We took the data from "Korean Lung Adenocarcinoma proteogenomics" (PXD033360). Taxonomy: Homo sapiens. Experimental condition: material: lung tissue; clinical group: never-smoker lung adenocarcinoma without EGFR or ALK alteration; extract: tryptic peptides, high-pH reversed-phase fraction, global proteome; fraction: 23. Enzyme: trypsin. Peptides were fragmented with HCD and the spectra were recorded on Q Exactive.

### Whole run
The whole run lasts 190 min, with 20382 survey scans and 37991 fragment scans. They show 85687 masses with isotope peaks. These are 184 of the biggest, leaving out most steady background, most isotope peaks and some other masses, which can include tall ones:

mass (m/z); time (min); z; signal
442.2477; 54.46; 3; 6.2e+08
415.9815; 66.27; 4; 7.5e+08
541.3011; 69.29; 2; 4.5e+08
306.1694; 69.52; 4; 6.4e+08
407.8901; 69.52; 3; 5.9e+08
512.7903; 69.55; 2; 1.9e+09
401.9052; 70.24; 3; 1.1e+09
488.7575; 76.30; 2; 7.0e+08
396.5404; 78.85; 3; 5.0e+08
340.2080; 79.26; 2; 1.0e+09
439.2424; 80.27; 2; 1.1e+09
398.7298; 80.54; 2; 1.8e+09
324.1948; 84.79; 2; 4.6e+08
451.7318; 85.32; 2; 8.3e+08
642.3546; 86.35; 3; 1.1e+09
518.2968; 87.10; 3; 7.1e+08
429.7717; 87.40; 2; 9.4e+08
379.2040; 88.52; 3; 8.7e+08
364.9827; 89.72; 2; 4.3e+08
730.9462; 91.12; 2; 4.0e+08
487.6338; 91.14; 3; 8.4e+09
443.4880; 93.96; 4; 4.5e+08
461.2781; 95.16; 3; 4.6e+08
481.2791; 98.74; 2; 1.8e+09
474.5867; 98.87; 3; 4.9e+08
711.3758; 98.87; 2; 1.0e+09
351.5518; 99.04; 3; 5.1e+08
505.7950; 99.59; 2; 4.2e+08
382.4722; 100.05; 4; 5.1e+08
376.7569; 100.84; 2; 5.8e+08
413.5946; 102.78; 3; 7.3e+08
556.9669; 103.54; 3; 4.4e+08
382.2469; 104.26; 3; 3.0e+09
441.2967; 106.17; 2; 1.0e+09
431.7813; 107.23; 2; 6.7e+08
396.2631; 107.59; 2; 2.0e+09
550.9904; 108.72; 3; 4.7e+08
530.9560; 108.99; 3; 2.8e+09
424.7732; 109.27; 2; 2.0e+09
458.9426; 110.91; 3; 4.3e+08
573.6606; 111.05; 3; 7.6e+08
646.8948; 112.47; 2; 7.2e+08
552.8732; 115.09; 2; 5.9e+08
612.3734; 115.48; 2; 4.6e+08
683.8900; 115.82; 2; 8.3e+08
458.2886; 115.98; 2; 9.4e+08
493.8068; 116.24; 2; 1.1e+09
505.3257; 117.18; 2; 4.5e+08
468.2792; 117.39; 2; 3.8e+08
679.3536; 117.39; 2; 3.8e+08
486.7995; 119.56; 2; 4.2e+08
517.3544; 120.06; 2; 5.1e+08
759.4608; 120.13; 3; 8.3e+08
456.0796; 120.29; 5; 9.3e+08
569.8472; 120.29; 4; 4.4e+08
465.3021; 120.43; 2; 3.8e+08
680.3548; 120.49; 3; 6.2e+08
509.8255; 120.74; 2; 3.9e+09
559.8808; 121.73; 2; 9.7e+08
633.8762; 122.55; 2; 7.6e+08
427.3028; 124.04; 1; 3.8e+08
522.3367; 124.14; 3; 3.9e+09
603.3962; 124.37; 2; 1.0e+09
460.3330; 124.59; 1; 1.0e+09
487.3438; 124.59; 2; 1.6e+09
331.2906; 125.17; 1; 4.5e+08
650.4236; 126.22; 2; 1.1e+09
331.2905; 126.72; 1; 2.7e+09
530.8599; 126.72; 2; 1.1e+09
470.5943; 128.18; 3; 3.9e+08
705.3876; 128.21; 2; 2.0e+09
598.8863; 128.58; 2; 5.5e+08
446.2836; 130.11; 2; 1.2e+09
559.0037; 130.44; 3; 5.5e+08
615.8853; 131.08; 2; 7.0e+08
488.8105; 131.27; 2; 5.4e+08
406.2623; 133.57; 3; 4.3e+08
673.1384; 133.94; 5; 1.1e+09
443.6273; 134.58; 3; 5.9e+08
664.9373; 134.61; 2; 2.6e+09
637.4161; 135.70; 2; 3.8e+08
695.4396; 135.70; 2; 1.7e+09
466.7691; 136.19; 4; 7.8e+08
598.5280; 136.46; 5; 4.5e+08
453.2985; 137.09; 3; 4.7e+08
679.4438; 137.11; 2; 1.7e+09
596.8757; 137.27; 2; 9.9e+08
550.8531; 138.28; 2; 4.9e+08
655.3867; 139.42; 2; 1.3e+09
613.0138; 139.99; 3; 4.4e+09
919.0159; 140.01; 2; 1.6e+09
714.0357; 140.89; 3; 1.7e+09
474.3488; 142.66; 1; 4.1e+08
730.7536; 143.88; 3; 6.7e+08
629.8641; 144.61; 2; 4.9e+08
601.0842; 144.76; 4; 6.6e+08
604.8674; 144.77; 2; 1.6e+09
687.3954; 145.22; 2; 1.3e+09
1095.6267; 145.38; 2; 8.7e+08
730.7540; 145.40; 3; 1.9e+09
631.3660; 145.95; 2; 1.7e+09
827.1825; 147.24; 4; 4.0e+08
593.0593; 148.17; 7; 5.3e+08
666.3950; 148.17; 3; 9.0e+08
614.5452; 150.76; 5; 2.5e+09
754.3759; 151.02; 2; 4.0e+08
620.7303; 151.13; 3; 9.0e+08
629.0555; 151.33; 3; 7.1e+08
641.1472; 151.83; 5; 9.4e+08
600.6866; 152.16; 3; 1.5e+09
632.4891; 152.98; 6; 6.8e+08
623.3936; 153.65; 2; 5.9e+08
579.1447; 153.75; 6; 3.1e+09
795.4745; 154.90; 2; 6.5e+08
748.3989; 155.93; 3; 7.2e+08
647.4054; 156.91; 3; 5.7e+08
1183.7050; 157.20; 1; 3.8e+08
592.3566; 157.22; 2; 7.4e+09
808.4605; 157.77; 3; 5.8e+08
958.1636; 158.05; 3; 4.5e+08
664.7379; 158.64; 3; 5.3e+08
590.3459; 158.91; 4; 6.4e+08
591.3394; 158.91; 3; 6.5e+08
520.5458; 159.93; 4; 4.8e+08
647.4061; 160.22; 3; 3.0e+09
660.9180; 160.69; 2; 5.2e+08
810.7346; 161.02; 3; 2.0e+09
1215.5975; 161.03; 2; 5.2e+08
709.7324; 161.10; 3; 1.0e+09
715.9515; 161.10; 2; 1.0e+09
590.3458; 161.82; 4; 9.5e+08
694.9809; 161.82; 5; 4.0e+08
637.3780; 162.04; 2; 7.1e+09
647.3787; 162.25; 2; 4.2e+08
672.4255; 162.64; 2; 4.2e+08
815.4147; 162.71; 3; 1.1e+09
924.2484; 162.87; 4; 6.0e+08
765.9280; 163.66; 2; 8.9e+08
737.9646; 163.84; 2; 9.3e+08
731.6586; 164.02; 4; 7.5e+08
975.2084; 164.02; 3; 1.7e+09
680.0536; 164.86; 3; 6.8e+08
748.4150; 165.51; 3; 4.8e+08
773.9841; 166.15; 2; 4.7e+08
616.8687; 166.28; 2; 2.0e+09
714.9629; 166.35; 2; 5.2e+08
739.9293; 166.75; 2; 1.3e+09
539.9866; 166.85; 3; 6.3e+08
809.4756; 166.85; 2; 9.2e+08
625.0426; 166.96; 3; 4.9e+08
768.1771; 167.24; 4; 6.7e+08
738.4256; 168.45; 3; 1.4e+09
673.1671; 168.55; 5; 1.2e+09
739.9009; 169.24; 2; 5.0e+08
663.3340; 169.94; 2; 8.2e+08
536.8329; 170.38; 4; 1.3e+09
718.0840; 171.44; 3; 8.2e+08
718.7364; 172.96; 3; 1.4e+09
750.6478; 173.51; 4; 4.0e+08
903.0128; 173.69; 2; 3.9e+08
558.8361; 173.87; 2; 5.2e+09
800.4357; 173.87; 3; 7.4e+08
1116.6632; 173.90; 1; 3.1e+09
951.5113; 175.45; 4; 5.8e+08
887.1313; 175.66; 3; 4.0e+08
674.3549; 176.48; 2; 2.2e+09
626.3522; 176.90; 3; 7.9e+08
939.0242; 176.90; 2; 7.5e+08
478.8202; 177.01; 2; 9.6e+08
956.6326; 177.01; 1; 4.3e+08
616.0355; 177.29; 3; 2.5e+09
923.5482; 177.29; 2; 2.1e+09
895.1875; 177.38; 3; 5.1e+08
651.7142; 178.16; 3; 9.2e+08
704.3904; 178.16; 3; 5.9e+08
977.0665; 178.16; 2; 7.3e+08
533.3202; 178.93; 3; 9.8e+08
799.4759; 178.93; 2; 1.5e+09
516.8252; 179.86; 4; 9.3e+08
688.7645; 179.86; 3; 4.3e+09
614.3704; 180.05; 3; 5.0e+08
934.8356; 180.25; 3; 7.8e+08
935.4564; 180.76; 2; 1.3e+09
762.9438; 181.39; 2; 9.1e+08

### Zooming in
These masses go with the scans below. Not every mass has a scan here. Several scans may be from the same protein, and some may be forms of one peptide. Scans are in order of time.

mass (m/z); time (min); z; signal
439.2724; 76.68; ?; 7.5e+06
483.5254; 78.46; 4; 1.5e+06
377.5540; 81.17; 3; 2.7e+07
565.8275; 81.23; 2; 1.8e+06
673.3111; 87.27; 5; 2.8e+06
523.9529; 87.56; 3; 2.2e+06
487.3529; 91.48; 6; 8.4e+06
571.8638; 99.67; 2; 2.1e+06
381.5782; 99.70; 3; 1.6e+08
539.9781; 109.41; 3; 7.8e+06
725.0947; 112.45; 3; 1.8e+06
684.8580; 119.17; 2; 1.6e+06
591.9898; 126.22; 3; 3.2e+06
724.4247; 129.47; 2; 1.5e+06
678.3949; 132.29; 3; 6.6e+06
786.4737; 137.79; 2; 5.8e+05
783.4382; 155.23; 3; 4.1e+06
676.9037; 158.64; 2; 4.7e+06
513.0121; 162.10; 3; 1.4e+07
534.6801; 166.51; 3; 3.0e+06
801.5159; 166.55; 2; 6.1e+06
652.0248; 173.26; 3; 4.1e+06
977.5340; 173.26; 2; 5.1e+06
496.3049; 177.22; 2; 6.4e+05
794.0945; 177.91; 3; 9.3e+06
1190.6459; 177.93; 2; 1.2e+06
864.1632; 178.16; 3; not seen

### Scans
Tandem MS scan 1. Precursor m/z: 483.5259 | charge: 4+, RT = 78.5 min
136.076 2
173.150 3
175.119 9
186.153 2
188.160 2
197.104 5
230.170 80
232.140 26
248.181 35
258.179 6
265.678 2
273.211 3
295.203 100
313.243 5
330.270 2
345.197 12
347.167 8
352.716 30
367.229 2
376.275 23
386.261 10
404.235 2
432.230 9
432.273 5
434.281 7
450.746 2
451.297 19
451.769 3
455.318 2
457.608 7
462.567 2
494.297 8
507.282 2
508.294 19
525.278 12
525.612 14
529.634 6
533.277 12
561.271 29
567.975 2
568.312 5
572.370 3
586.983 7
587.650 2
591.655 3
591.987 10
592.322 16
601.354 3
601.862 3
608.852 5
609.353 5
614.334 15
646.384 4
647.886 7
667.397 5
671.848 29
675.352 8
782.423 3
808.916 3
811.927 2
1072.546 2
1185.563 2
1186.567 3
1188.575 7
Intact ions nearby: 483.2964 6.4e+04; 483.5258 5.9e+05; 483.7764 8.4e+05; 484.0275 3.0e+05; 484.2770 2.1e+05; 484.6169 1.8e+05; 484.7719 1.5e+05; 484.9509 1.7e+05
Peptide candidates:
* [TMT6plex]-DSEPK[TMT6plex]PDDGRK[TMT6plex] (98%)
Source protein: Kinase D-interacting substrate of 220 kDa (KIDINS220, Q9ULH0)
Labelled peaks: 230.170 [intact tag], 258.179 [y2-NH3++], 295.203 [y3++], 345.197 [b1], 352.716 [y4++], 376.275 [y1], 404.235 [a2], 432.230 [b2], 455.318 [int PK[TMT6plex]], 457.608 [y8+++], 508.294 [b5++], 529.634 [y10+++], 533.277 [a3], 561.271 [b3], 572.370 [y3-NH3], 614.334 [b7++], 667.397 [int PK[TMT6plex]PD], 671.848 [b8++], 782.423 [int PK[TMT6plex]PDD]

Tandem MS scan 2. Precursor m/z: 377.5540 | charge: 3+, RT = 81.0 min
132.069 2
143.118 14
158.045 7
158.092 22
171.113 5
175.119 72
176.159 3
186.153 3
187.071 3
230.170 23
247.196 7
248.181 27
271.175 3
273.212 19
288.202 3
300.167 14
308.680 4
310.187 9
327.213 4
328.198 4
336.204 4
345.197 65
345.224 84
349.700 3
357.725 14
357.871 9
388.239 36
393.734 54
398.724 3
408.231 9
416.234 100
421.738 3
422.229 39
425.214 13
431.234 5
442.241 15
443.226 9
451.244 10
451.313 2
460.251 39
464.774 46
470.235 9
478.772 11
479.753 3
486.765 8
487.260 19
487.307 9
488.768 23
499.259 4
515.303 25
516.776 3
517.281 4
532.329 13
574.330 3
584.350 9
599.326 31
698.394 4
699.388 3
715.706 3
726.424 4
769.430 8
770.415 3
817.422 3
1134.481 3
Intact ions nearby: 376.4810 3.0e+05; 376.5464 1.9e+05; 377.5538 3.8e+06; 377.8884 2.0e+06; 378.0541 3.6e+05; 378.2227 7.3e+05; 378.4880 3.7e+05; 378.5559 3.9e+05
Peptide candidates:
* [TMT6plex]-DAVRDGLR (99%)
Source protein: T-complex protein 1 subunit zeta (CCT6A, P40227)
Labelled peaks: 143.118 [int AV-CO], 158.092 [y1-NH3], 171.113 [int AV], 175.119 [y1], 230.170 [intact tag], 271.175 [y2-NH3], 288.202 [y2], 300.167 [y5-NH3++], 308.680 [y5++], 327.213 [y3-H2O], 328.198 [y3-NH3], 336.204 [b4++], 345.197 [b1], 345.224 [y3], 349.700 [y6-NH3++], 388.239 [a2], 393.734 [y7++], 416.234 [b2], 422.229 [b6++], 442.241 [y4-H2O], 443.226 [y4-NH3], 460.251 [y4], 478.772 [b7++], 487.307 [a3], 515.303 [b3], 599.326 [y5-NH3], 698.394 [y6-NH3], 769.430 [y7-NH3]

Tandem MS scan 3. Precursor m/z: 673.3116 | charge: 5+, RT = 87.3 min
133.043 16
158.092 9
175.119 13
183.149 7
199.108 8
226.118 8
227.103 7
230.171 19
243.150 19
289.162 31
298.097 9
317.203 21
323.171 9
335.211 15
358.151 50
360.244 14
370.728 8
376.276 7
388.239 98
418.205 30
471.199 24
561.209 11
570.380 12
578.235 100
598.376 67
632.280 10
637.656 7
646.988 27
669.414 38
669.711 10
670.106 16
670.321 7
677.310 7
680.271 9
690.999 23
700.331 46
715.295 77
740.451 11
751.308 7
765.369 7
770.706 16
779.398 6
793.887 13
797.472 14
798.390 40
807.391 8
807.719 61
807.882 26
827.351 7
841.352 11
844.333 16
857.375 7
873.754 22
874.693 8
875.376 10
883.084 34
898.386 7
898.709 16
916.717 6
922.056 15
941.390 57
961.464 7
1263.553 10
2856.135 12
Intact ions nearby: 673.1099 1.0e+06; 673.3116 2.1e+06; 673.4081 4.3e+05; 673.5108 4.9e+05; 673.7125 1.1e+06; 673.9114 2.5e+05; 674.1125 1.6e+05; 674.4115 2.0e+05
Peptide candidates:
* [TMT6plex]-SAPLAAGC[Carbamidomethyl]PDRC[Carbamidomethyl]EPARC[Carbamidomethyl]PPQPEHC[Carbamidomethyl]EGGR isolated at M+1 (99%)
Source protein: Serine protease HTRA1 (HTRA1, Q92743)
Labelled peaks: 133.043 [imm. C(cam)], 158.092 [y1-NH3], 175.119 [y1], 199.108 [int EP-CO], 226.118 [int PQ], 227.103 [int EP], 230.171 [intact tag], 289.162 [y3], 298.097 [int HC[Carbamidomethyl]], 317.203 [b1], 323.171 [int PPQ], 358.151 [y6++], 360.244 [a2], 388.239 [b2], 418.205 [y4], 471.199 [y8++], 561.209 [y5-NH3], 570.380 [a4], 578.235 [y5], 598.376 [b4], 632.280 [y11++], 646.988 [b16+++], 669.414 [b5], 669.711 [parent-NH3^5], 700.331 [b17+++], 715.295 [y6], 740.451 [b6], 797.472 [b7], 807.719 [b20+++], 807.882 [b13++], 844.333 [y7], 874.693 [y22+++], 883.084 [b22+++], 898.386 [y23+++], 922.056 [y24+++], 941.390 [y8], 961.464 [b16-NH3++], 1263.553 [y11]

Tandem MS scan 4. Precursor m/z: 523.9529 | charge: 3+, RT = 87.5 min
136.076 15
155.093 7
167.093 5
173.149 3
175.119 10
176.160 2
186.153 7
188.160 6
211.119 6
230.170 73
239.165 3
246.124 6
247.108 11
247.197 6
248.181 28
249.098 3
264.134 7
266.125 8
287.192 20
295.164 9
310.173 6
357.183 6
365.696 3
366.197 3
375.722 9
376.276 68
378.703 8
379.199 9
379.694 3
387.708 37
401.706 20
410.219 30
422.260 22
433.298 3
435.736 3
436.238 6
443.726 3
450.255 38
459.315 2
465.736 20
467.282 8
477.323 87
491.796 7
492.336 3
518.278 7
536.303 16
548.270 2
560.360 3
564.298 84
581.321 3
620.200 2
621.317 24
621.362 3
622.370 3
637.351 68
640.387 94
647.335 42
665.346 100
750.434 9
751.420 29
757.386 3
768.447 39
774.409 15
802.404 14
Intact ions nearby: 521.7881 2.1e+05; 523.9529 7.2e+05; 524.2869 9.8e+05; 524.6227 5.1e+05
Peptide candidates:
* [TMT6plex]-GYNTHQYTK[TMT6plex] (99%)
Source protein: Protein Wnt-7b (WNT7B, P56706)
Labelled peaks: 136.076 [imm. Y], 230.170 [intact tag], 239.165 [y2++], 266.125 [int HQ], 287.192 [b1], 375.722 [y4-H2O++], 376.276 [y1], 401.706 [b5++], 422.260 [a2], 450.255 [b2], 459.315 [y2-H2O], 465.736 [b6++], 477.323 [y2], 518.278 [parent-NH3+++], 536.303 [a3], 564.298 [b3], 622.370 [y3-H2O], 637.351 [a4], 640.387 [y3], 647.335 [b4-H2O], 665.346 [b4], 750.434 [y4-H2O], 751.420 [y4-NH3], 768.447 [y4], 774.409 [a5], 802.404 [b5]

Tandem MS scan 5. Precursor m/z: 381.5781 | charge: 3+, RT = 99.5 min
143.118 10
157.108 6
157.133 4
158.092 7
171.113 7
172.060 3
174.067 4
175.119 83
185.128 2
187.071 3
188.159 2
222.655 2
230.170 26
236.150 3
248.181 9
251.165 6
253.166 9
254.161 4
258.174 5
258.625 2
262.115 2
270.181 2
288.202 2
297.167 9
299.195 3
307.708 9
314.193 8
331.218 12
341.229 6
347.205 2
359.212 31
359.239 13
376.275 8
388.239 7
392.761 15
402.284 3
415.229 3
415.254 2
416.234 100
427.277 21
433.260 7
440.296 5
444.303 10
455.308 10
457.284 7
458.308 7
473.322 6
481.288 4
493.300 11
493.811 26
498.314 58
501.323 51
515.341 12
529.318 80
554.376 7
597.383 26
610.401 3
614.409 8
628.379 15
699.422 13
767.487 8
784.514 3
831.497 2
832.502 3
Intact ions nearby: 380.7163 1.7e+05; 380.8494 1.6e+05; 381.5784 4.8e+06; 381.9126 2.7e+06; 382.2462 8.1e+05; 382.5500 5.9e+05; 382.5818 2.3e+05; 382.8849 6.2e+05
Peptide candidates:
* [TMT6plex]-EGIVALRR (99%)
Source protein: T-complex protein 1 subunit zeta (CCT6A, P40227)
Labelled peaks: 143.118 [int GI-CO], 157.108 [y1-H2O], 157.133 [int AL-CO], 158.092 [y1-NH3], 171.113 [int GI], 175.119 [y1], 185.128 [int AL], 222.655 [y3++], 230.170 [intact tag], 258.174 [y4++], 270.181 [int GIV], 299.195 [y5-NH3++], 307.708 [y5++], 314.193 [y2-NH3], 331.218 [y2], 341.229 [int ALR], 359.212 [b1], 388.239 [a2], 392.761 [y7++], 416.234 [b2], 427.277 [y3-NH3], 440.296 [int VALR], 444.303 [y3], 498.314 [y4-NH3], 501.323 [a3], 515.341 [y4], 529.318 [b3], 597.383 [y5-NH3], 614.409 [y5], 699.422 [b5], 767.487 [y7-NH3], 784.514 [y7]

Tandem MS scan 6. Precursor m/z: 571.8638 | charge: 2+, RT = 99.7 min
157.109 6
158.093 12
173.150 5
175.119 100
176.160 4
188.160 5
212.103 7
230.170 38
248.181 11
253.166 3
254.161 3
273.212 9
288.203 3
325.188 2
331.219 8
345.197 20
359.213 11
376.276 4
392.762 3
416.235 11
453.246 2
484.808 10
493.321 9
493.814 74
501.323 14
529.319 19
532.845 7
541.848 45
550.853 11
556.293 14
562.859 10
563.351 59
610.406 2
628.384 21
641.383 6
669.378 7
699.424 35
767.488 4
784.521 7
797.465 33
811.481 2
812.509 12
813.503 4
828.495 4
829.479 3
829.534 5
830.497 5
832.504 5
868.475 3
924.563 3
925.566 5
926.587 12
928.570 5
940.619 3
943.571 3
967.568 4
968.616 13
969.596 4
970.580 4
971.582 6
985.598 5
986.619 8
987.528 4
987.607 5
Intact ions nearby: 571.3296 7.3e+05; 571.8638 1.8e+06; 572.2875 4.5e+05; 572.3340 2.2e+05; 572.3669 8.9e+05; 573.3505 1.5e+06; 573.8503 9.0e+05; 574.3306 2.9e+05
The same neutral mass as scan 5, at another charge and at about the same time. Recurring here: that scan's b1, b2, b3, b5, y1, y2, y7 and y7++.
Peptide candidates:
* [TMT6plex]-EGIVALRR (98%)
Source protein: T-complex protein 1 subunit zeta (CCT6A, P40227)
Labelled peaks: 157.109 [y1-H2O], 158.093 [y1-NH3], 175.119 [y1], 230.170 [intact tag], 331.219 [y2], 359.213 [b1], 392.762 [y7++], 416.235 [b2], 484.808 [b7++], 501.323 [a3], 529.319 [b3], 562.859 [parent-H2O++], 563.351 [parent-NH3++], 628.384 [b4], 699.424 [b5], 767.488 [y7-NH3], 784.521 [y7], 812.509 [b6], 940.619 [a7], 968.616 [b7]

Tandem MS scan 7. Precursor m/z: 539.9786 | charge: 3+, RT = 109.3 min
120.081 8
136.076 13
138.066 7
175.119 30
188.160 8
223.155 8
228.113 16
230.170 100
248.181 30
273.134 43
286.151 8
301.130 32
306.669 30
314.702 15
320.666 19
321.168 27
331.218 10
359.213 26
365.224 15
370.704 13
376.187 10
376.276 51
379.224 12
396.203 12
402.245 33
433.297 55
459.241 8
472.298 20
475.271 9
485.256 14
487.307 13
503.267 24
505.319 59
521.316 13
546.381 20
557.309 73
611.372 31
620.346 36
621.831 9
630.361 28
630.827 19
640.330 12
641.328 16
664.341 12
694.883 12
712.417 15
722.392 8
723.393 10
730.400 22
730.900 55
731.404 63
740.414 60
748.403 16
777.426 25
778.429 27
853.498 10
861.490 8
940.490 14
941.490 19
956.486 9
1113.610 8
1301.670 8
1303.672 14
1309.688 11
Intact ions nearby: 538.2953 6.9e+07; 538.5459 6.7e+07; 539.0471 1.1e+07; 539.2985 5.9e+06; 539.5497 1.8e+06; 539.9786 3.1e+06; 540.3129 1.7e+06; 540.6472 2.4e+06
Peptide candidates:
* [TMT6plex]-ELRELQDEK[TMT6plex] (99%)
Source protein: RUN and FYVE domain-containing protein 1 (RUFY1, Q96T51)
Labelled peaks: 230.170 [intact tag], 314.702 [b3++], 331.218 [a1], 359.213 [b1], 376.276 [y1], 379.224 [b4++], 472.298 [b2], 487.307 [y2-H2O], 505.319 [y2], 557.309 [b7++], 611.372 [b3-NH3], 620.346 [y3], 621.831 [b8++], 630.361 [y8++], 730.400 [y4-H2O], 740.414 [b4-NH3], 748.403 [y4], 853.498 [b5-NH3], 861.490 [y5], 1113.610 [b7]

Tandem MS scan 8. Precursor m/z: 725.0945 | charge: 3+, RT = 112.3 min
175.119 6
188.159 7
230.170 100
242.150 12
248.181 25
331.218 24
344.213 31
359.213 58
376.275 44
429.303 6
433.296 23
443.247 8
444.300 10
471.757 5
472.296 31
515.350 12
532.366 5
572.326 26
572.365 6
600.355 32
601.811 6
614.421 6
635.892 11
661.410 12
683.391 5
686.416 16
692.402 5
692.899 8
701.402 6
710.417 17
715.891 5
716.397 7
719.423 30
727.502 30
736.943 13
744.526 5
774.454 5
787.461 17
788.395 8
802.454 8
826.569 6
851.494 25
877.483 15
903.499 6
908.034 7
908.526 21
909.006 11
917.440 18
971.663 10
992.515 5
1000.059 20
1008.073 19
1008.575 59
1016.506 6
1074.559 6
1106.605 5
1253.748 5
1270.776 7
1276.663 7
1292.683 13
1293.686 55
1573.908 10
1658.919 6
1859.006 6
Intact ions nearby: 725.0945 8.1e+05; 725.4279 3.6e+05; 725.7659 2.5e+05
Peptide candidates:
* [TMT6plex]-EIQTTTGNQQVLVRK[TMT6plex] (99%)
Source protein: Retinol dehydrogenase 11 (RDH11, Q8TC12)
Labelled peaks: 230.170 [intact tag], 242.150 [int IQ], 331.218 [a1], 359.213 [b1], 376.275 [y1], 444.300 [a2], 472.296 [b2], 515.350 [y2-NH3], 572.365 [a3], 600.355 [b3], 614.421 [y3-NH3], 635.892 [y9++], 683.391 [b4-H2O], 686.416 [y10++], 701.402 [b4], 719.423 [parent-NH3+++], 727.502 [y4-NH3], 736.943 [y11++], 744.526 [y4], 774.454 [a5], 787.461 [y12++], 802.454 [b5], 826.569 [y5-NH3], 851.494 [y13++], 903.499 [b6], 908.034 [y14++], 971.663 [y6], 1074.559 [b8], 1253.748 [y9-NH3], 1270.776 [y9], 1573.908 [y12]

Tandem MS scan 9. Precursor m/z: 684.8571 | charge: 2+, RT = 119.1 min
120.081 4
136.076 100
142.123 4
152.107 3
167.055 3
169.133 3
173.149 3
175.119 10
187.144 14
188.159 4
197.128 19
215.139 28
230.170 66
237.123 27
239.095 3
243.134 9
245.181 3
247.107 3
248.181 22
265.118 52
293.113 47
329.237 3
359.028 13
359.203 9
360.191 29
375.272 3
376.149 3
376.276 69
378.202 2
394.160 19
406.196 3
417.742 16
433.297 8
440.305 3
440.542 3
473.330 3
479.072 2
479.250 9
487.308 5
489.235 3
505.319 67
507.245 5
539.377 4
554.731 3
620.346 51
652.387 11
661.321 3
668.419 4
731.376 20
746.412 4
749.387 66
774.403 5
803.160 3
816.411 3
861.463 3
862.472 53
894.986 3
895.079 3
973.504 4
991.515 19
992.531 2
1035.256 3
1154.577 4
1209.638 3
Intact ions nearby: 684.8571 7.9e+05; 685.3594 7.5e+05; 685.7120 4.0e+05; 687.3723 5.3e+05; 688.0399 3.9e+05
Peptide candidates:
* LTYEIEDEK[TMT6plex] (99%)
Source protein: Desmoplakin (DSP, P15924)
Labelled peaks: 136.076 [imm. Y], 187.144 [a2], 197.128 [b2-H2O], 215.139 [b2], 230.170 [intact tag], 237.123 [int TY-CO], 243.134 [int EI], 247.107 [int TY-H2O], 265.118 [int TY], 293.113 [int YE], 360.191 [b3-H2O], 376.149 [int TYE-H2O], 376.276 [y1], 378.202 [b3], 394.160 [int TYE], 406.196 [int YEI], 479.250 [a4], 487.308 [y2-H2O], 489.235 [b4-H2O], 505.319 [y2], 507.245 [b4], 620.346 [y3], 731.376 [y4-H2O], 749.387 [y4], 862.472 [y5], 973.504 [y6-H2O], 991.515 [y6], 1154.577 [y7]

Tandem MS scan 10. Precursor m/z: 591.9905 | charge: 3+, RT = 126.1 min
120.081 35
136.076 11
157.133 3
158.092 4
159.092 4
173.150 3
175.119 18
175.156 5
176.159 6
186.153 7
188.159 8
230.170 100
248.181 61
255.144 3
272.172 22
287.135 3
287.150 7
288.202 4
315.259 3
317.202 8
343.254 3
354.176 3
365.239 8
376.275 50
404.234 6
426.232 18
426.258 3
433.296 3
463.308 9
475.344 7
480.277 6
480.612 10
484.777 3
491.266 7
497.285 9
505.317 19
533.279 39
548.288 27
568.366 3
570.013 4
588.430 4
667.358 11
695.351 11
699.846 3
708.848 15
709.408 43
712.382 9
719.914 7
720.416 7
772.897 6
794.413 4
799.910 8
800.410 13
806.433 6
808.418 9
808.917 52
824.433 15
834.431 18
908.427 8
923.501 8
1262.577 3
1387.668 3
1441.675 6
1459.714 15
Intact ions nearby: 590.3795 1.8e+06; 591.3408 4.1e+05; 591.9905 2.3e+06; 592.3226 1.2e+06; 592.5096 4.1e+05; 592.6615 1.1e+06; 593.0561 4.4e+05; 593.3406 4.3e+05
Peptide candidates:
* [TMT6plex]-SSSGFRVDGFEK[TMT6plex] (99%)
Source protein: D-glucuronyl C5-epimerase (GLCE, O94923)
Labelled peaks: 120.081 [imm. F], 230.170 [intact tag], 317.202 [b1], 376.275 [y1], 404.234 [b2], 426.232 [b6++], 491.266 [b3], 505.317 [y2], 533.279 [b8++], 548.288 [b4], 667.358 [a5], 695.351 [b5], 699.846 [b11++], 709.408 [y4], 824.433 [y5], 834.431 [b6-NH3], 923.501 [y6]

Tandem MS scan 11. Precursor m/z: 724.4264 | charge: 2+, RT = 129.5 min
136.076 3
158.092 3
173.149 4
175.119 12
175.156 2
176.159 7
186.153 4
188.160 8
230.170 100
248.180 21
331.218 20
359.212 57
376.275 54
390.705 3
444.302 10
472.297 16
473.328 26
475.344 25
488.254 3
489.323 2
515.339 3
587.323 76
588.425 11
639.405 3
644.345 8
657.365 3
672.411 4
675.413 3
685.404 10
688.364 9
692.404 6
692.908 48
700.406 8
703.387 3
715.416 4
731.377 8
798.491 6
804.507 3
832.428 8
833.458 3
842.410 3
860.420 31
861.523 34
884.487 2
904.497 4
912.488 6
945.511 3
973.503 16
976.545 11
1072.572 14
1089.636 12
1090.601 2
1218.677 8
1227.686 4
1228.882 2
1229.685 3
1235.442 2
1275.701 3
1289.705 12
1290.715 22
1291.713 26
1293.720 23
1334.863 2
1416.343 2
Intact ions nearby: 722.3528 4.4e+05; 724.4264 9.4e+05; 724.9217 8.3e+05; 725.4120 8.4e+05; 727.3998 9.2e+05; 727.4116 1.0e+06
Peptide candidates:
* [TMT6plex]-EIDGSEIVK[TMT6plex] (99%)
Source protein: Dedicator of cytokinesis protein 4 (DOCK4, Q8N1I0)
Labelled peaks: 230.170 [intact tag], 331.218 [a1], 359.212 [b1], 376.275 [y1], 444.302 [a2], 472.297 [b2], 475.344 [y2], 587.323 [b3], 588.425 [y3], 644.345 [b4], 703.387 [a5], 715.416 [parent-H2O++], 731.377 [b5], 804.507 [y5], 832.428 [a6], 842.410 [b6-H2O], 860.420 [b6], 861.523 [y6], 945.511 [a7], 973.503 [b7], 976.545 [y7], 1072.572 [b8], 1089.636 [y8]

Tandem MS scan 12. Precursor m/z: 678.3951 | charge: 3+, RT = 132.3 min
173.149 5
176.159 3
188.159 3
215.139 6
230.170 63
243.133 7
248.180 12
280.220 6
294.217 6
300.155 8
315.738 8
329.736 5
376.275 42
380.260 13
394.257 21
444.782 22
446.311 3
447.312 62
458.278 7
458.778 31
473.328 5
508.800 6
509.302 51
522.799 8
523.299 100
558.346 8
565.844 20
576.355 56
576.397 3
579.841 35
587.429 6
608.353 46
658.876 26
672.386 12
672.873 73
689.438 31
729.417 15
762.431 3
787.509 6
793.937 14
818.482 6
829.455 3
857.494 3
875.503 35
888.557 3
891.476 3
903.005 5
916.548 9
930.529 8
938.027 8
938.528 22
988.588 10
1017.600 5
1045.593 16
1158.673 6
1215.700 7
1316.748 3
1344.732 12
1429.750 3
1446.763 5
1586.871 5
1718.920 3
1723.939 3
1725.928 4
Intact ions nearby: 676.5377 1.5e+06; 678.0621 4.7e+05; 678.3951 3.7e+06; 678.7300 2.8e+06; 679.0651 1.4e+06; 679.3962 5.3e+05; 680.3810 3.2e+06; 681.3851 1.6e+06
Peptide candidates:
* [TMT6plex]-K[TMT6plex]AEEELGELEAK[TMT6plex] (99%)
Source protein: Structural maintenance of chromosomes protein 3 (SMC3, Q9UQE7)
Labelled peaks: 215.139 [int EL-CO], 230.170 [intact tag], 243.133 [int EL], 294.217 [b1++], 300.155 [int ELG], 329.736 [b2++], 376.275 [y1], 394.257 [b3++], 447.312 [y2], 458.778 [b4++], 523.299 [b5++], 558.346 [y3-H2O], 576.355 [y3], 579.841 [b6++], 587.429 [b1], 608.353 [b7++], 672.386 [parent-H2O+++], 672.873 [b8++], 689.438 [y4], 729.417 [b9++], 787.509 [b3], 793.937 [b10++], 818.482 [y5], 829.455 [b11++], 857.494 [y6-H2O], 875.503 [y6], 888.557 [a4], 916.548 [b4], 988.588 [y7], 1017.600 [a5], 1045.593 [b5], 1158.673 [b6], 1215.700 [b7], 1316.748 [a8], 1344.732 [b8], 1446.763 [y11], 1586.871 [b10]

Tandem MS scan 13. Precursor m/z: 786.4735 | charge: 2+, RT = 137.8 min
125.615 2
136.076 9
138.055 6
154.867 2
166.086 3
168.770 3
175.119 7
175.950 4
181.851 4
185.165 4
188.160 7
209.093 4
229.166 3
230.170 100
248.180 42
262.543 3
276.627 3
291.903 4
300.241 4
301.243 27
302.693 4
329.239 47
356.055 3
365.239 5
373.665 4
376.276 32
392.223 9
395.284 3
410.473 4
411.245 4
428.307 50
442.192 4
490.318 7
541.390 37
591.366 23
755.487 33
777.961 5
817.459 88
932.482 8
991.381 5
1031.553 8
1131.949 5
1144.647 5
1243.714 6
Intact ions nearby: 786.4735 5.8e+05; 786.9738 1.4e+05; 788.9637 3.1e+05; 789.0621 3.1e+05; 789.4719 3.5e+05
Peptide candidates:
* [TMT6plex]-VVIVDPETNK[TMT6plex] (99%)
Source protein: Desmoplakin (DSP, P15924)
Labelled peaks: 230.170 [intact tag], 301.243 [a1], 329.239 [b1], 376.276 [y1], 428.307 [b2], 442.192 [int PETN], 490.318 [y2], 541.390 [b3], 591.366 [y3], 755.487 [b5], 777.961 [parent-NH3++], 817.459 [y5], 932.482 [y6], 1031.553 [y7], 1144.647 [y8], 1243.714 [y9]

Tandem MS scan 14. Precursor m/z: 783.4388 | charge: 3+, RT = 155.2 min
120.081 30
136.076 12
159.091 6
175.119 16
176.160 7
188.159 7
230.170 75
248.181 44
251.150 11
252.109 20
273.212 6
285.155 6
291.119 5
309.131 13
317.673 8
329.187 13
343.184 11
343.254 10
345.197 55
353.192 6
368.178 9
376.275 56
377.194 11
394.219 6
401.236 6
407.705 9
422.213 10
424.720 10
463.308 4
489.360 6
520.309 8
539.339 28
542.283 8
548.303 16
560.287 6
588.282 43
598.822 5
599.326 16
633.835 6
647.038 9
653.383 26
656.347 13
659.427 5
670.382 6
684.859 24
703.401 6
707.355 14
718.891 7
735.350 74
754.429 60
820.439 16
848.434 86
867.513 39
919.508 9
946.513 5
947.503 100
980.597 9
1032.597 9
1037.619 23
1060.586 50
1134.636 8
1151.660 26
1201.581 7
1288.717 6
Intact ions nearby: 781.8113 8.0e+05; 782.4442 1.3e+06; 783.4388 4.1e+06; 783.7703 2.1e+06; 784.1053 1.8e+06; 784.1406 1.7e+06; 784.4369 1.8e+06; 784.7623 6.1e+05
Peptide candidates:
* [TMT6plex]-N[Deamidated]NEFIVIHNGIITNYK[TMT6plex] (95%)
Source protein: Glutamine--fructose-6-phosphate aminotransferase [isomerizing] 1 (GFPT1, Q06210)
Labelled peaks: 120.081 [imm. F], 136.076 [imm. Y], 230.170 [intact tag], 251.150 [int IH], 252.109 [int HN], 285.155 [int NGI], 309.131 [int HNG], 345.197 [b1], 376.275 [y1], 422.213 [int IHNG], 539.339 [y2], 560.287 [a3], 588.282 [b3], 599.326 [b8++], 653.383 [y3], 656.347 [b9++], 684.859 [b10++], 707.355 [a4], 735.350 [b4], 754.429 [y4], 820.439 [a5], 848.434 [b5], 867.513 [y5], 919.508 [a6], 947.503 [b6], 980.597 [y6], 1032.597 [a7], 1037.619 [y7], 1060.586 [b7], 1134.636 [y8-NH3], 1151.660 [y8], 1288.717 [y9]

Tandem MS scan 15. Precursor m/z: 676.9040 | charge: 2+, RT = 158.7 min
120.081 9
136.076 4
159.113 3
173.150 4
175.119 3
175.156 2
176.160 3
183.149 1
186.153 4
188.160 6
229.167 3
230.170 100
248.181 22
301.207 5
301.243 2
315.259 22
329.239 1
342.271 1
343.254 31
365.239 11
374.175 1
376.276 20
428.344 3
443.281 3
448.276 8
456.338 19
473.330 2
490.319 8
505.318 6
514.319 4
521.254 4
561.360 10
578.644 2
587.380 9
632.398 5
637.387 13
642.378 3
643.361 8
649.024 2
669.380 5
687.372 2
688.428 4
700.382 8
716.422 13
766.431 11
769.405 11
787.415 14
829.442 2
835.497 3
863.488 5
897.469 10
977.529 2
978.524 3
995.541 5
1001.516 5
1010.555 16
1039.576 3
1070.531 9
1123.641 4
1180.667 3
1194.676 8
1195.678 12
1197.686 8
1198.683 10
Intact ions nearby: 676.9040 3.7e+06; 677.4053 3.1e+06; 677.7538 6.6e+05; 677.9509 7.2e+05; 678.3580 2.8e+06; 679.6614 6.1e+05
Peptide candidates:
* [TMT6plex]-ILMEFNK[TMT6plex] (99%)
Source protein: Structural maintenance of chromosomes protein 3 (SMC3, Q9UQE7)
Labelled peaks: 120.081 [imm. F], 230.170 [intact tag], 315.259 [a1], 343.254 [b1], 374.175 [int LME], 376.276 [y1], 428.344 [a2], 456.338 [b2], 490.319 [y2], 587.380 [b3], 637.387 [y3], 688.428 [a4], 716.422 [b4], 766.431 [y4], 835.497 [a5], 863.488 [b5], 897.469 [y5], 977.529 [b6], 1010.555 [y6]

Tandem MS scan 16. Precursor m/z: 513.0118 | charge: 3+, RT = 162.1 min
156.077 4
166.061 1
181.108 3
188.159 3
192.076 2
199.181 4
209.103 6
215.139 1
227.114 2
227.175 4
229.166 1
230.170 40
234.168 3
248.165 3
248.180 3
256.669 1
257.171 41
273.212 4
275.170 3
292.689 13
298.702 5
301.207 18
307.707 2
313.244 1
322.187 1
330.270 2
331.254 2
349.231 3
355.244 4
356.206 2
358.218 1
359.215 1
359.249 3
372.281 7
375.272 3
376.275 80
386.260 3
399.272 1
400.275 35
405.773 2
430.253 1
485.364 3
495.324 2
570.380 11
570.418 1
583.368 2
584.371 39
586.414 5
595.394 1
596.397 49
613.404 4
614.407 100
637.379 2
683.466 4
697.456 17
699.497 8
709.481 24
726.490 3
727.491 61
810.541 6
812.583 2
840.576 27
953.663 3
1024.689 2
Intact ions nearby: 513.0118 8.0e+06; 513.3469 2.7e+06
Peptide candidates:
* [TMT6plex]-AVLTILLAHK[TMT6plex] (99%)
Source protein: Zinc finger C3HC-type protein 1 (ZC3HC1, Q86WB0)
Labelled peaks: 181.108 [int AH-CO], 199.181 [int IL-CO], 209.103 [int AH], 215.139 [int LT], 227.175 [int IL], 230.170 [intact tag], 257.171 [y2++], 273.212 [a1], 292.689 [y3++], 301.207 [b1], 322.187 [int LAH], 349.231 [y4++], 359.249 [y1-NH3], 372.281 [a2], 376.275 [y1], 400.275 [b2], 405.773 [y5++], 485.364 [a3], 495.324 [y2-H2O], 584.371 [y3], 586.414 [a4], 596.397 [b4-H2O], 614.407 [b4], 697.456 [y4], 699.497 [a5], 709.481 [b5-H2O], 727.491 [b5], 810.541 [y5], 812.583 [a6], 840.576 [b6], 953.663 [b7], 1024.689 [b8]

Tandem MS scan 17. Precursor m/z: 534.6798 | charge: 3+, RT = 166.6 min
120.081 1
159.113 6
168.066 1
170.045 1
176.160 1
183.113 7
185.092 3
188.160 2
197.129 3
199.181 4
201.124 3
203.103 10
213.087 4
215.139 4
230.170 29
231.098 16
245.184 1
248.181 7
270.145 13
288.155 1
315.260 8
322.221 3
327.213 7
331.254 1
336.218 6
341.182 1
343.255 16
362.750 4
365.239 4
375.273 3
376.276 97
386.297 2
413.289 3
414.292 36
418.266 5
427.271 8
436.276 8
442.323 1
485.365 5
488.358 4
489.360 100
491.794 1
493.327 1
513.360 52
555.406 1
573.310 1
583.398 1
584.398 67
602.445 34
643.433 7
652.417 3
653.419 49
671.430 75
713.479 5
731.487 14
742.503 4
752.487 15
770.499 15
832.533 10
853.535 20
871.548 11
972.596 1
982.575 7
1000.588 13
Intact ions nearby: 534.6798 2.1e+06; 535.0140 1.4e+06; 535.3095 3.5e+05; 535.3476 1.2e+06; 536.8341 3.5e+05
Peptide candidates:
* [TMT6plex]-LAVASVTEILK[TMT6plex] (99%)
Source protein: DnaJ homolog subfamily C member 13 (DNAJC13, O75165)
Labelled peaks: 183.113 [int VT-H2O], 201.124 [int VT], 203.103 [int TE-CO], 213.087 [int TE-H2O], 230.170 [intact tag], 231.098 [int TE], 245.184 [y2++], 270.145 [int SVT-H2O], 288.155 [int SVT], 315.260 [a1], 343.255 [b1], 376.276 [y1], 386.297 [a2], 414.292 [b2], 485.365 [a3], 489.360 [y2], 513.360 [b3], 584.398 [b4], 602.445 [y3], 643.433 [a5], 653.419 [b5-H2O], 671.430 [b5], 713.479 [y4-H2O], 731.487 [y4], 742.503 [a6], 752.487 [b6-H2O], 770.499 [b6], 832.533 [y5], 853.535 [b7-H2O], 871.548 [b7], 972.596 [a8], 982.575 [b8-H2O], 1000.588 [b8]

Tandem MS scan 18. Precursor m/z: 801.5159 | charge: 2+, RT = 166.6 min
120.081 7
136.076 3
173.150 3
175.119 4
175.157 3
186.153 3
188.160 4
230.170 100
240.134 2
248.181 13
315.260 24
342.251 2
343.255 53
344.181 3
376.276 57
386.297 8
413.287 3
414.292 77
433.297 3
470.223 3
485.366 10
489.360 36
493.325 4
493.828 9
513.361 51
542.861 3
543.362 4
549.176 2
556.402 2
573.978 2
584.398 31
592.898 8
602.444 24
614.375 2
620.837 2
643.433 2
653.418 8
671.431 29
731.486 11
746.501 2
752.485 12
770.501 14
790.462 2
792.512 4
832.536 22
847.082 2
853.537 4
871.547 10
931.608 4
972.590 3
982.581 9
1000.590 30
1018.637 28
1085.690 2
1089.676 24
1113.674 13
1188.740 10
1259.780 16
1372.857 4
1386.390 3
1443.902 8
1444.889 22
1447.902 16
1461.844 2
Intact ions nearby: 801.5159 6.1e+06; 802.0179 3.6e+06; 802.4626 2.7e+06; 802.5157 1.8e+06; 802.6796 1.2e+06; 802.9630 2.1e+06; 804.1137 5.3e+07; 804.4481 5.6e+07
Same neutral mass as scan 17, at another charge and at about the same time. Recurring here: that scan's b6, b7, b8, y1, y2, y3, y4 and y5.
Peptide candidates:
* [TMT6plex]-LAVASVTEILK[TMT6plex] (99%)
Source protein: DnaJ homolog subfamily C member 13 (DNAJC13, O75165)
Labelled peaks: 230.170 [intact tag], 315.260 [a1], 343.255 [b1], 344.181 [int TEI], 376.276 [y1], 386.297 [a2], 414.292 [b2], 485.366 [a3], 489.360 [y2], 513.361 [b3], 556.402 [a4], 584.398 [b4], 602.444 [y3], 643.433 [a5], 653.418 [b5-H2O], 671.431 [b5], 731.486 [y4], 752.485 [b6-H2O], 770.501 [b6], 792.512 [parent-H2O++], 832.536 [y5], 853.537 [b7-H2O], 871.547 [b7], 931.608 [y6], 972.590 [a8], 982.581 [b8-H2O], 1000.590 [b8], 1018.637 [y7], 1089.676 [y8], 1113.674 [b9], 1188.740 [y9], 1259.780 [y10]

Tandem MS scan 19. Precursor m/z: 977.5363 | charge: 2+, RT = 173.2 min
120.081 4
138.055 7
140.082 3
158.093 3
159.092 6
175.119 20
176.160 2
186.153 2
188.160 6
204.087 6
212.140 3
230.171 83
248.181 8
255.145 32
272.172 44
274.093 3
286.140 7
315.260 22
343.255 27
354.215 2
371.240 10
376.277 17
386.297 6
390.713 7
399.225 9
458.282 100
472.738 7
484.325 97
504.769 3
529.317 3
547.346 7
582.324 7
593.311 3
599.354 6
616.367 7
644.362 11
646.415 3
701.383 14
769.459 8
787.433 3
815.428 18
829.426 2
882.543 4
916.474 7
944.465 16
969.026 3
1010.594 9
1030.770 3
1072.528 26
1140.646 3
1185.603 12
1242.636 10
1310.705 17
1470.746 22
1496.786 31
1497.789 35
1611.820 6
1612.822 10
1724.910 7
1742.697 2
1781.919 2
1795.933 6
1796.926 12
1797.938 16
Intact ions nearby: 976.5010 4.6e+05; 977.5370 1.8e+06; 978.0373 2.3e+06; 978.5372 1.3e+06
Peptide candidates:
* [TMT6plex]-LDWGNEQLGLDLVPR (99%)
Source protein: Dedicator of cytokinesis protein 4 (DOCK4, Q8N1I0)
Labelled peaks: 158.093 [y1-NH3], 159.092 [imm. W], 175.119 [y1], 230.171 [intact tag], 255.145 [y2-NH3], 272.172 [y2], 286.140 [int GLD], 315.260 [a1], 343.255 [b1], 354.215 [y3-NH3], 371.240 [y3], 399.225 [int LGLD], 458.282 [b2], 484.325 [y4], 582.324 [y5-NH3], 599.354 [y5], 616.367 [a3], 644.362 [b3], 701.383 [b4], 769.459 [y7], 787.433 [a5], 815.428 [b5], 882.543 [y8], 916.474 [a6], 944.465 [b6], 969.026 [parent-NH3++], 1010.594 [y9], 1072.528 [b7], 1185.603 [b8], 1242.636 [b9], 1310.705 [y12], 1470.746 [b11], 1496.786 [y13], 1497.789 [y13 isotope], 1611.820 [y14], 1612.822 [y14 isotope]

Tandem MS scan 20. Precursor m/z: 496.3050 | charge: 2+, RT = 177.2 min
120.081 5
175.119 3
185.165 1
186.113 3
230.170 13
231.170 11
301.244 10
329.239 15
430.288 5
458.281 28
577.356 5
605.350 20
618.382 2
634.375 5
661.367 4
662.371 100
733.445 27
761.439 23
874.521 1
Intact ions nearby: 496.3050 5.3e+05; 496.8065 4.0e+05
Peptide candidates:
* [TMT6plex]-VEFGVLV (99%)
Source protein: Valine--tRNA ligase (VARS1, P26640)
Labelled peaks: 120.081 [imm. F], 230.170 [intact tag], 231.170 [y2], 301.244 [a1], 329.239 [b1], 430.288 [a2], 458.281 [b2], 577.356 [a3], 605.350 [b3], 634.375 [a4], 662.371 [b4], 733.445 [a5], 761.439 [b5], 874.521 [b6]

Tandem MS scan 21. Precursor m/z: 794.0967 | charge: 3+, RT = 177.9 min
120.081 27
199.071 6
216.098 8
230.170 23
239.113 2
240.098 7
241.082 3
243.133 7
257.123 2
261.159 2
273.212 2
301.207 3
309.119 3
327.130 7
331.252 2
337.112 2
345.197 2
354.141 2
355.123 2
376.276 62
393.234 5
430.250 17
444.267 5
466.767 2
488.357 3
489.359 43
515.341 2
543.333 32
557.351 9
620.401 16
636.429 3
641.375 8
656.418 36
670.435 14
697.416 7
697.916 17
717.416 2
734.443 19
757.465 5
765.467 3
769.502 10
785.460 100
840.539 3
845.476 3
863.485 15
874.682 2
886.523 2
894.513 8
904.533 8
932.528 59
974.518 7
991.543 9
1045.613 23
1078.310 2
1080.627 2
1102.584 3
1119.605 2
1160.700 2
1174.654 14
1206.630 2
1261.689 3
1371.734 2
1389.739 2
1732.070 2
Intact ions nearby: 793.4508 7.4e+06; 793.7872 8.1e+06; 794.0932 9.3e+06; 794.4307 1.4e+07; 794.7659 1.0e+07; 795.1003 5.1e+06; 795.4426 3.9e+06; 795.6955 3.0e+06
Peptide candidates:
* [TMT6plex]-AELLEFLESQQENMIK[TMT6plex] (99%)
Source protein: DnaJ homolog subfamily C member 13 (DNAJC13, O75165)
Labelled peaks: 120.081 [imm. F], 216.098 [int SQ], 230.170 [intact tag], 243.133 [int EL], 257.123 [int QQ], 261.159 [int FL], 273.212 [a1], 301.207 [b1], 376.276 [y1], 430.250 [b2], 489.359 [y2], 515.341 [a3], 543.333 [b3], 620.401 [y3], 656.418 [b4], 717.416 [y4-NH3], 734.443 [y4], 757.465 [a5], 785.460 [b5], 845.476 [y5-H2O], 863.485 [y5], 904.533 [a6], 932.528 [b6], 974.518 [y6-NH3], 991.543 [y6], 1045.613 [b7], 1102.584 [y7-NH3], 1119.605 [y7], 1174.654 [b8], 1206.630 [y8], 1261.689 [b9], 1371.734 [b10-H2O], 1389.739 [b10]

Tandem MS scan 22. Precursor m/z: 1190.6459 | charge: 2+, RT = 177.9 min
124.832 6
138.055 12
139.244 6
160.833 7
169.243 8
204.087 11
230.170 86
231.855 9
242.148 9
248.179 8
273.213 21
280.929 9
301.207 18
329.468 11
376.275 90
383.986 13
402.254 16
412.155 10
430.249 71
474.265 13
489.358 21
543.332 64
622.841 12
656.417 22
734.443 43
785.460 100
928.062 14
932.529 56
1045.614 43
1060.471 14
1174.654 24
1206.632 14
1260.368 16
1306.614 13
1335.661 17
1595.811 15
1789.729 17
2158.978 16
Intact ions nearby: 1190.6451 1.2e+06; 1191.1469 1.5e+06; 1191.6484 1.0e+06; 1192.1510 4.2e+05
The same neutral mass as scan 21, at another charge and at about the same time. Shared peaks include scan 21's b5, b6, b7, b8, y1, y2, y4 and y8.
Peptide candidates:
* [TMT6plex]-AELLEFLESQQENMIK[TMT6plex] (99%)
Source protein: DnaJ homolog subfamily C member 13 (DNAJC13, O75165)
Labelled peaks: 230.170 [intact tag], 273.213 [a1], 301.207 [b1], 376.275 [y1], 402.254 [a2], 430.249 [b2], 489.358 [y2], 543.332 [b3], 656.417 [b4], 734.443 [y4], 785.460 [b5], 932.529 [b6], 1045.614 [b7], 1174.654 [b8], 1206.632 [y8]

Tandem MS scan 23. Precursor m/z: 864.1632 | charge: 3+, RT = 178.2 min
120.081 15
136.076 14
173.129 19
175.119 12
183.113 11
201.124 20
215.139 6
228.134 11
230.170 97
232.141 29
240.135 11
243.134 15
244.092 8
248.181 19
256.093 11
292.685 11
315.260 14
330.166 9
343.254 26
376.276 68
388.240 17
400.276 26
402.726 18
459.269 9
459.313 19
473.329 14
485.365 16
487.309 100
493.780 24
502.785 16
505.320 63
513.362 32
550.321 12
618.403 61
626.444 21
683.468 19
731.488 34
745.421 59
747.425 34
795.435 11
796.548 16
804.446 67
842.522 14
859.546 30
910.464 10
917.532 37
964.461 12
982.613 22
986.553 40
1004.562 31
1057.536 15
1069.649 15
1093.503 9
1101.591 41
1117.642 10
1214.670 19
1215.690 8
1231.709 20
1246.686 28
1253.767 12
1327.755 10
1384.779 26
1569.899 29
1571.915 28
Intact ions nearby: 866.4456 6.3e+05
Peptide candidates:
* [TMT6plex]-GTVPYGLSLEIGDTVQILEK[TMT6plex] (99%)
Source protein: Dedicator of cytokinesis protein 4 (DOCK4, Q8N1I0)
Labelled peaks: 136.076 [imm. Y], 173.129 [int TV-CO], 183.113 [int TV-H2O], 201.124 [int TV], 215.139 [int LE-CO], 228.134 [int VQ], 230.170 [intact tag], 243.134 [int LE], 330.166 [int SLE], 376.276 [y1], 388.240 [b2], 459.313 [a3], 487.309 [b3], 505.320 [y2], 618.403 [y3], 731.488 [y4], 747.425 [b5], 804.446 [b6], 842.522 [y5-NH3], 859.546 [y5], 917.532 [b7], 986.553 [b8-H2O], 1004.562 [b8], 1117.642 [b9], 1231.709 [y9], 1246.686 [b10], 1569.899 [y12-NH3]

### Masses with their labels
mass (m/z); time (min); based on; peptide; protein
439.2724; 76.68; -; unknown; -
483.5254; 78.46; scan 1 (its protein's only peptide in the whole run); [TMT6plex]-DSEPK[TMT6plex]PDDGRK[TMT6plex]; KIDINS220 (rests on one peptide)
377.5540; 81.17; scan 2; [TMT6plex]-DAVRDGLR; CCT6A
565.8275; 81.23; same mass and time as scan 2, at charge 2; [TMT6plex]-DAVRDGLR; CCT6A
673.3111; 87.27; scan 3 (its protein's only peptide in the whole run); [TMT6plex]-SAPLAAGC[Carbamidomethyl]PDRC[Carbamidomethyl]EPARC[Carbamidomethyl]PPQPEHC[Carbamidomethyl]EGGR isolated at M+1; HTRA1 (rests on one peptide)
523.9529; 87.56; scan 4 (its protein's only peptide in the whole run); [TMT6plex]-GYNTHQYTK[TMT6plex]; WNT7B (rests on one peptide)
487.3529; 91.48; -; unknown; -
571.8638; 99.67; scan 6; [TMT6plex]-EGIVALRR; CCT6A
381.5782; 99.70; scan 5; [TMT6plex]-EGIVALRR; CCT6A
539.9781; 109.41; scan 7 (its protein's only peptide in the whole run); [TMT6plex]-ELRELQDEK[TMT6plex]; RUFY1 (rests on one peptide)
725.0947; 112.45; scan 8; [TMT6plex]-EIQTTTGNQQVLVRK[TMT6plex]; RDH11
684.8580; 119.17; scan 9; LTYEIEDEK[TMT6plex]; DSP
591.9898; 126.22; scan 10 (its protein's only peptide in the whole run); [TMT6plex]-SSSGFRVDGFEK[TMT6plex]; GLCE (rests on one peptide)
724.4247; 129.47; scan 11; [TMT6plex]-EIDGSEIVK[TMT6plex]; DOCK4
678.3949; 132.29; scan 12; [TMT6plex]-K[TMT6plex]AEEELGELEAK[TMT6plex]; SMC3
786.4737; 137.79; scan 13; [TMT6plex]-VVIVDPETNK[TMT6plex]; DSP
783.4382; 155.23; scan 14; [TMT6plex]-N[Deamidated]NEFIVIHNGIITNYK[TMT6plex]; GFPT1
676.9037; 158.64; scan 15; [TMT6plex]-ILMEFNK[TMT6plex]; SMC3
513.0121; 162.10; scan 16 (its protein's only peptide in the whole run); [TMT6plex]-AVLTILLAHK[TMT6plex]; ZC3HC1 (rests on one peptide)
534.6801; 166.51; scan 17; [TMT6plex]-LAVASVTEILK[TMT6plex]; DNAJC13
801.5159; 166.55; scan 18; [TMT6plex]-LAVASVTEILK[TMT6plex]; DNAJC13
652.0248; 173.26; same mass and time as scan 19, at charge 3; [TMT6plex]-LDWGNEQLGLDLVPR; DOCK4
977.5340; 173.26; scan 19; [TMT6plex]-LDWGNEQLGLDLVPR; DOCK4
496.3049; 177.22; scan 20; [TMT6plex]-VEFGVLV; VARS1
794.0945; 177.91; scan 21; [TMT6plex]-AELLEFLESQQENMIK[TMT6plex]; DNAJC13
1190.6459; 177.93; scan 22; [TMT6plex]-AELLEFLESQQENMIK[TMT6plex]; DNAJC13
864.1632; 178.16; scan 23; [TMT6plex]-GTVPYGLSLEIGDTVQILEK[TMT6plex]; DOCK4

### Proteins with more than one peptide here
- Scans 2, 5 and 6: 2 peptides of T-complex protein 1 subunit zeta (CCT6A, P40227). These scans cover residues 308-315 and 389-396 of its 531 residues.
- Scans 9 and 13: 2 peptides of Desmoplakin (DSP, P15924). These scans cover residues 1114-1122 and 2466-2475 of its 2871 residues.
- Scans 11, 19 and 23: 3 peptides of Dedicator of cytokinesis protein 4 (DOCK4, Q8N1I0). These scans cover residues 19-38, 150-164 and 606-614 of its 1966 residues.
- Scans 12 and 15: 2 peptides of Structural maintenance of chromosomes protein 3 (SMC3, Q9UQE7). These scans cover residues 572-578 and 684-695 of its 1217 residues.
- Scans 17, 18, 21 and 22: 2 peptides of DnaJ homolog subfamily C member 13 (DNAJC13, O75165). These scans cover residues 1621-1631 and 1650-1665 of its 2243 residues.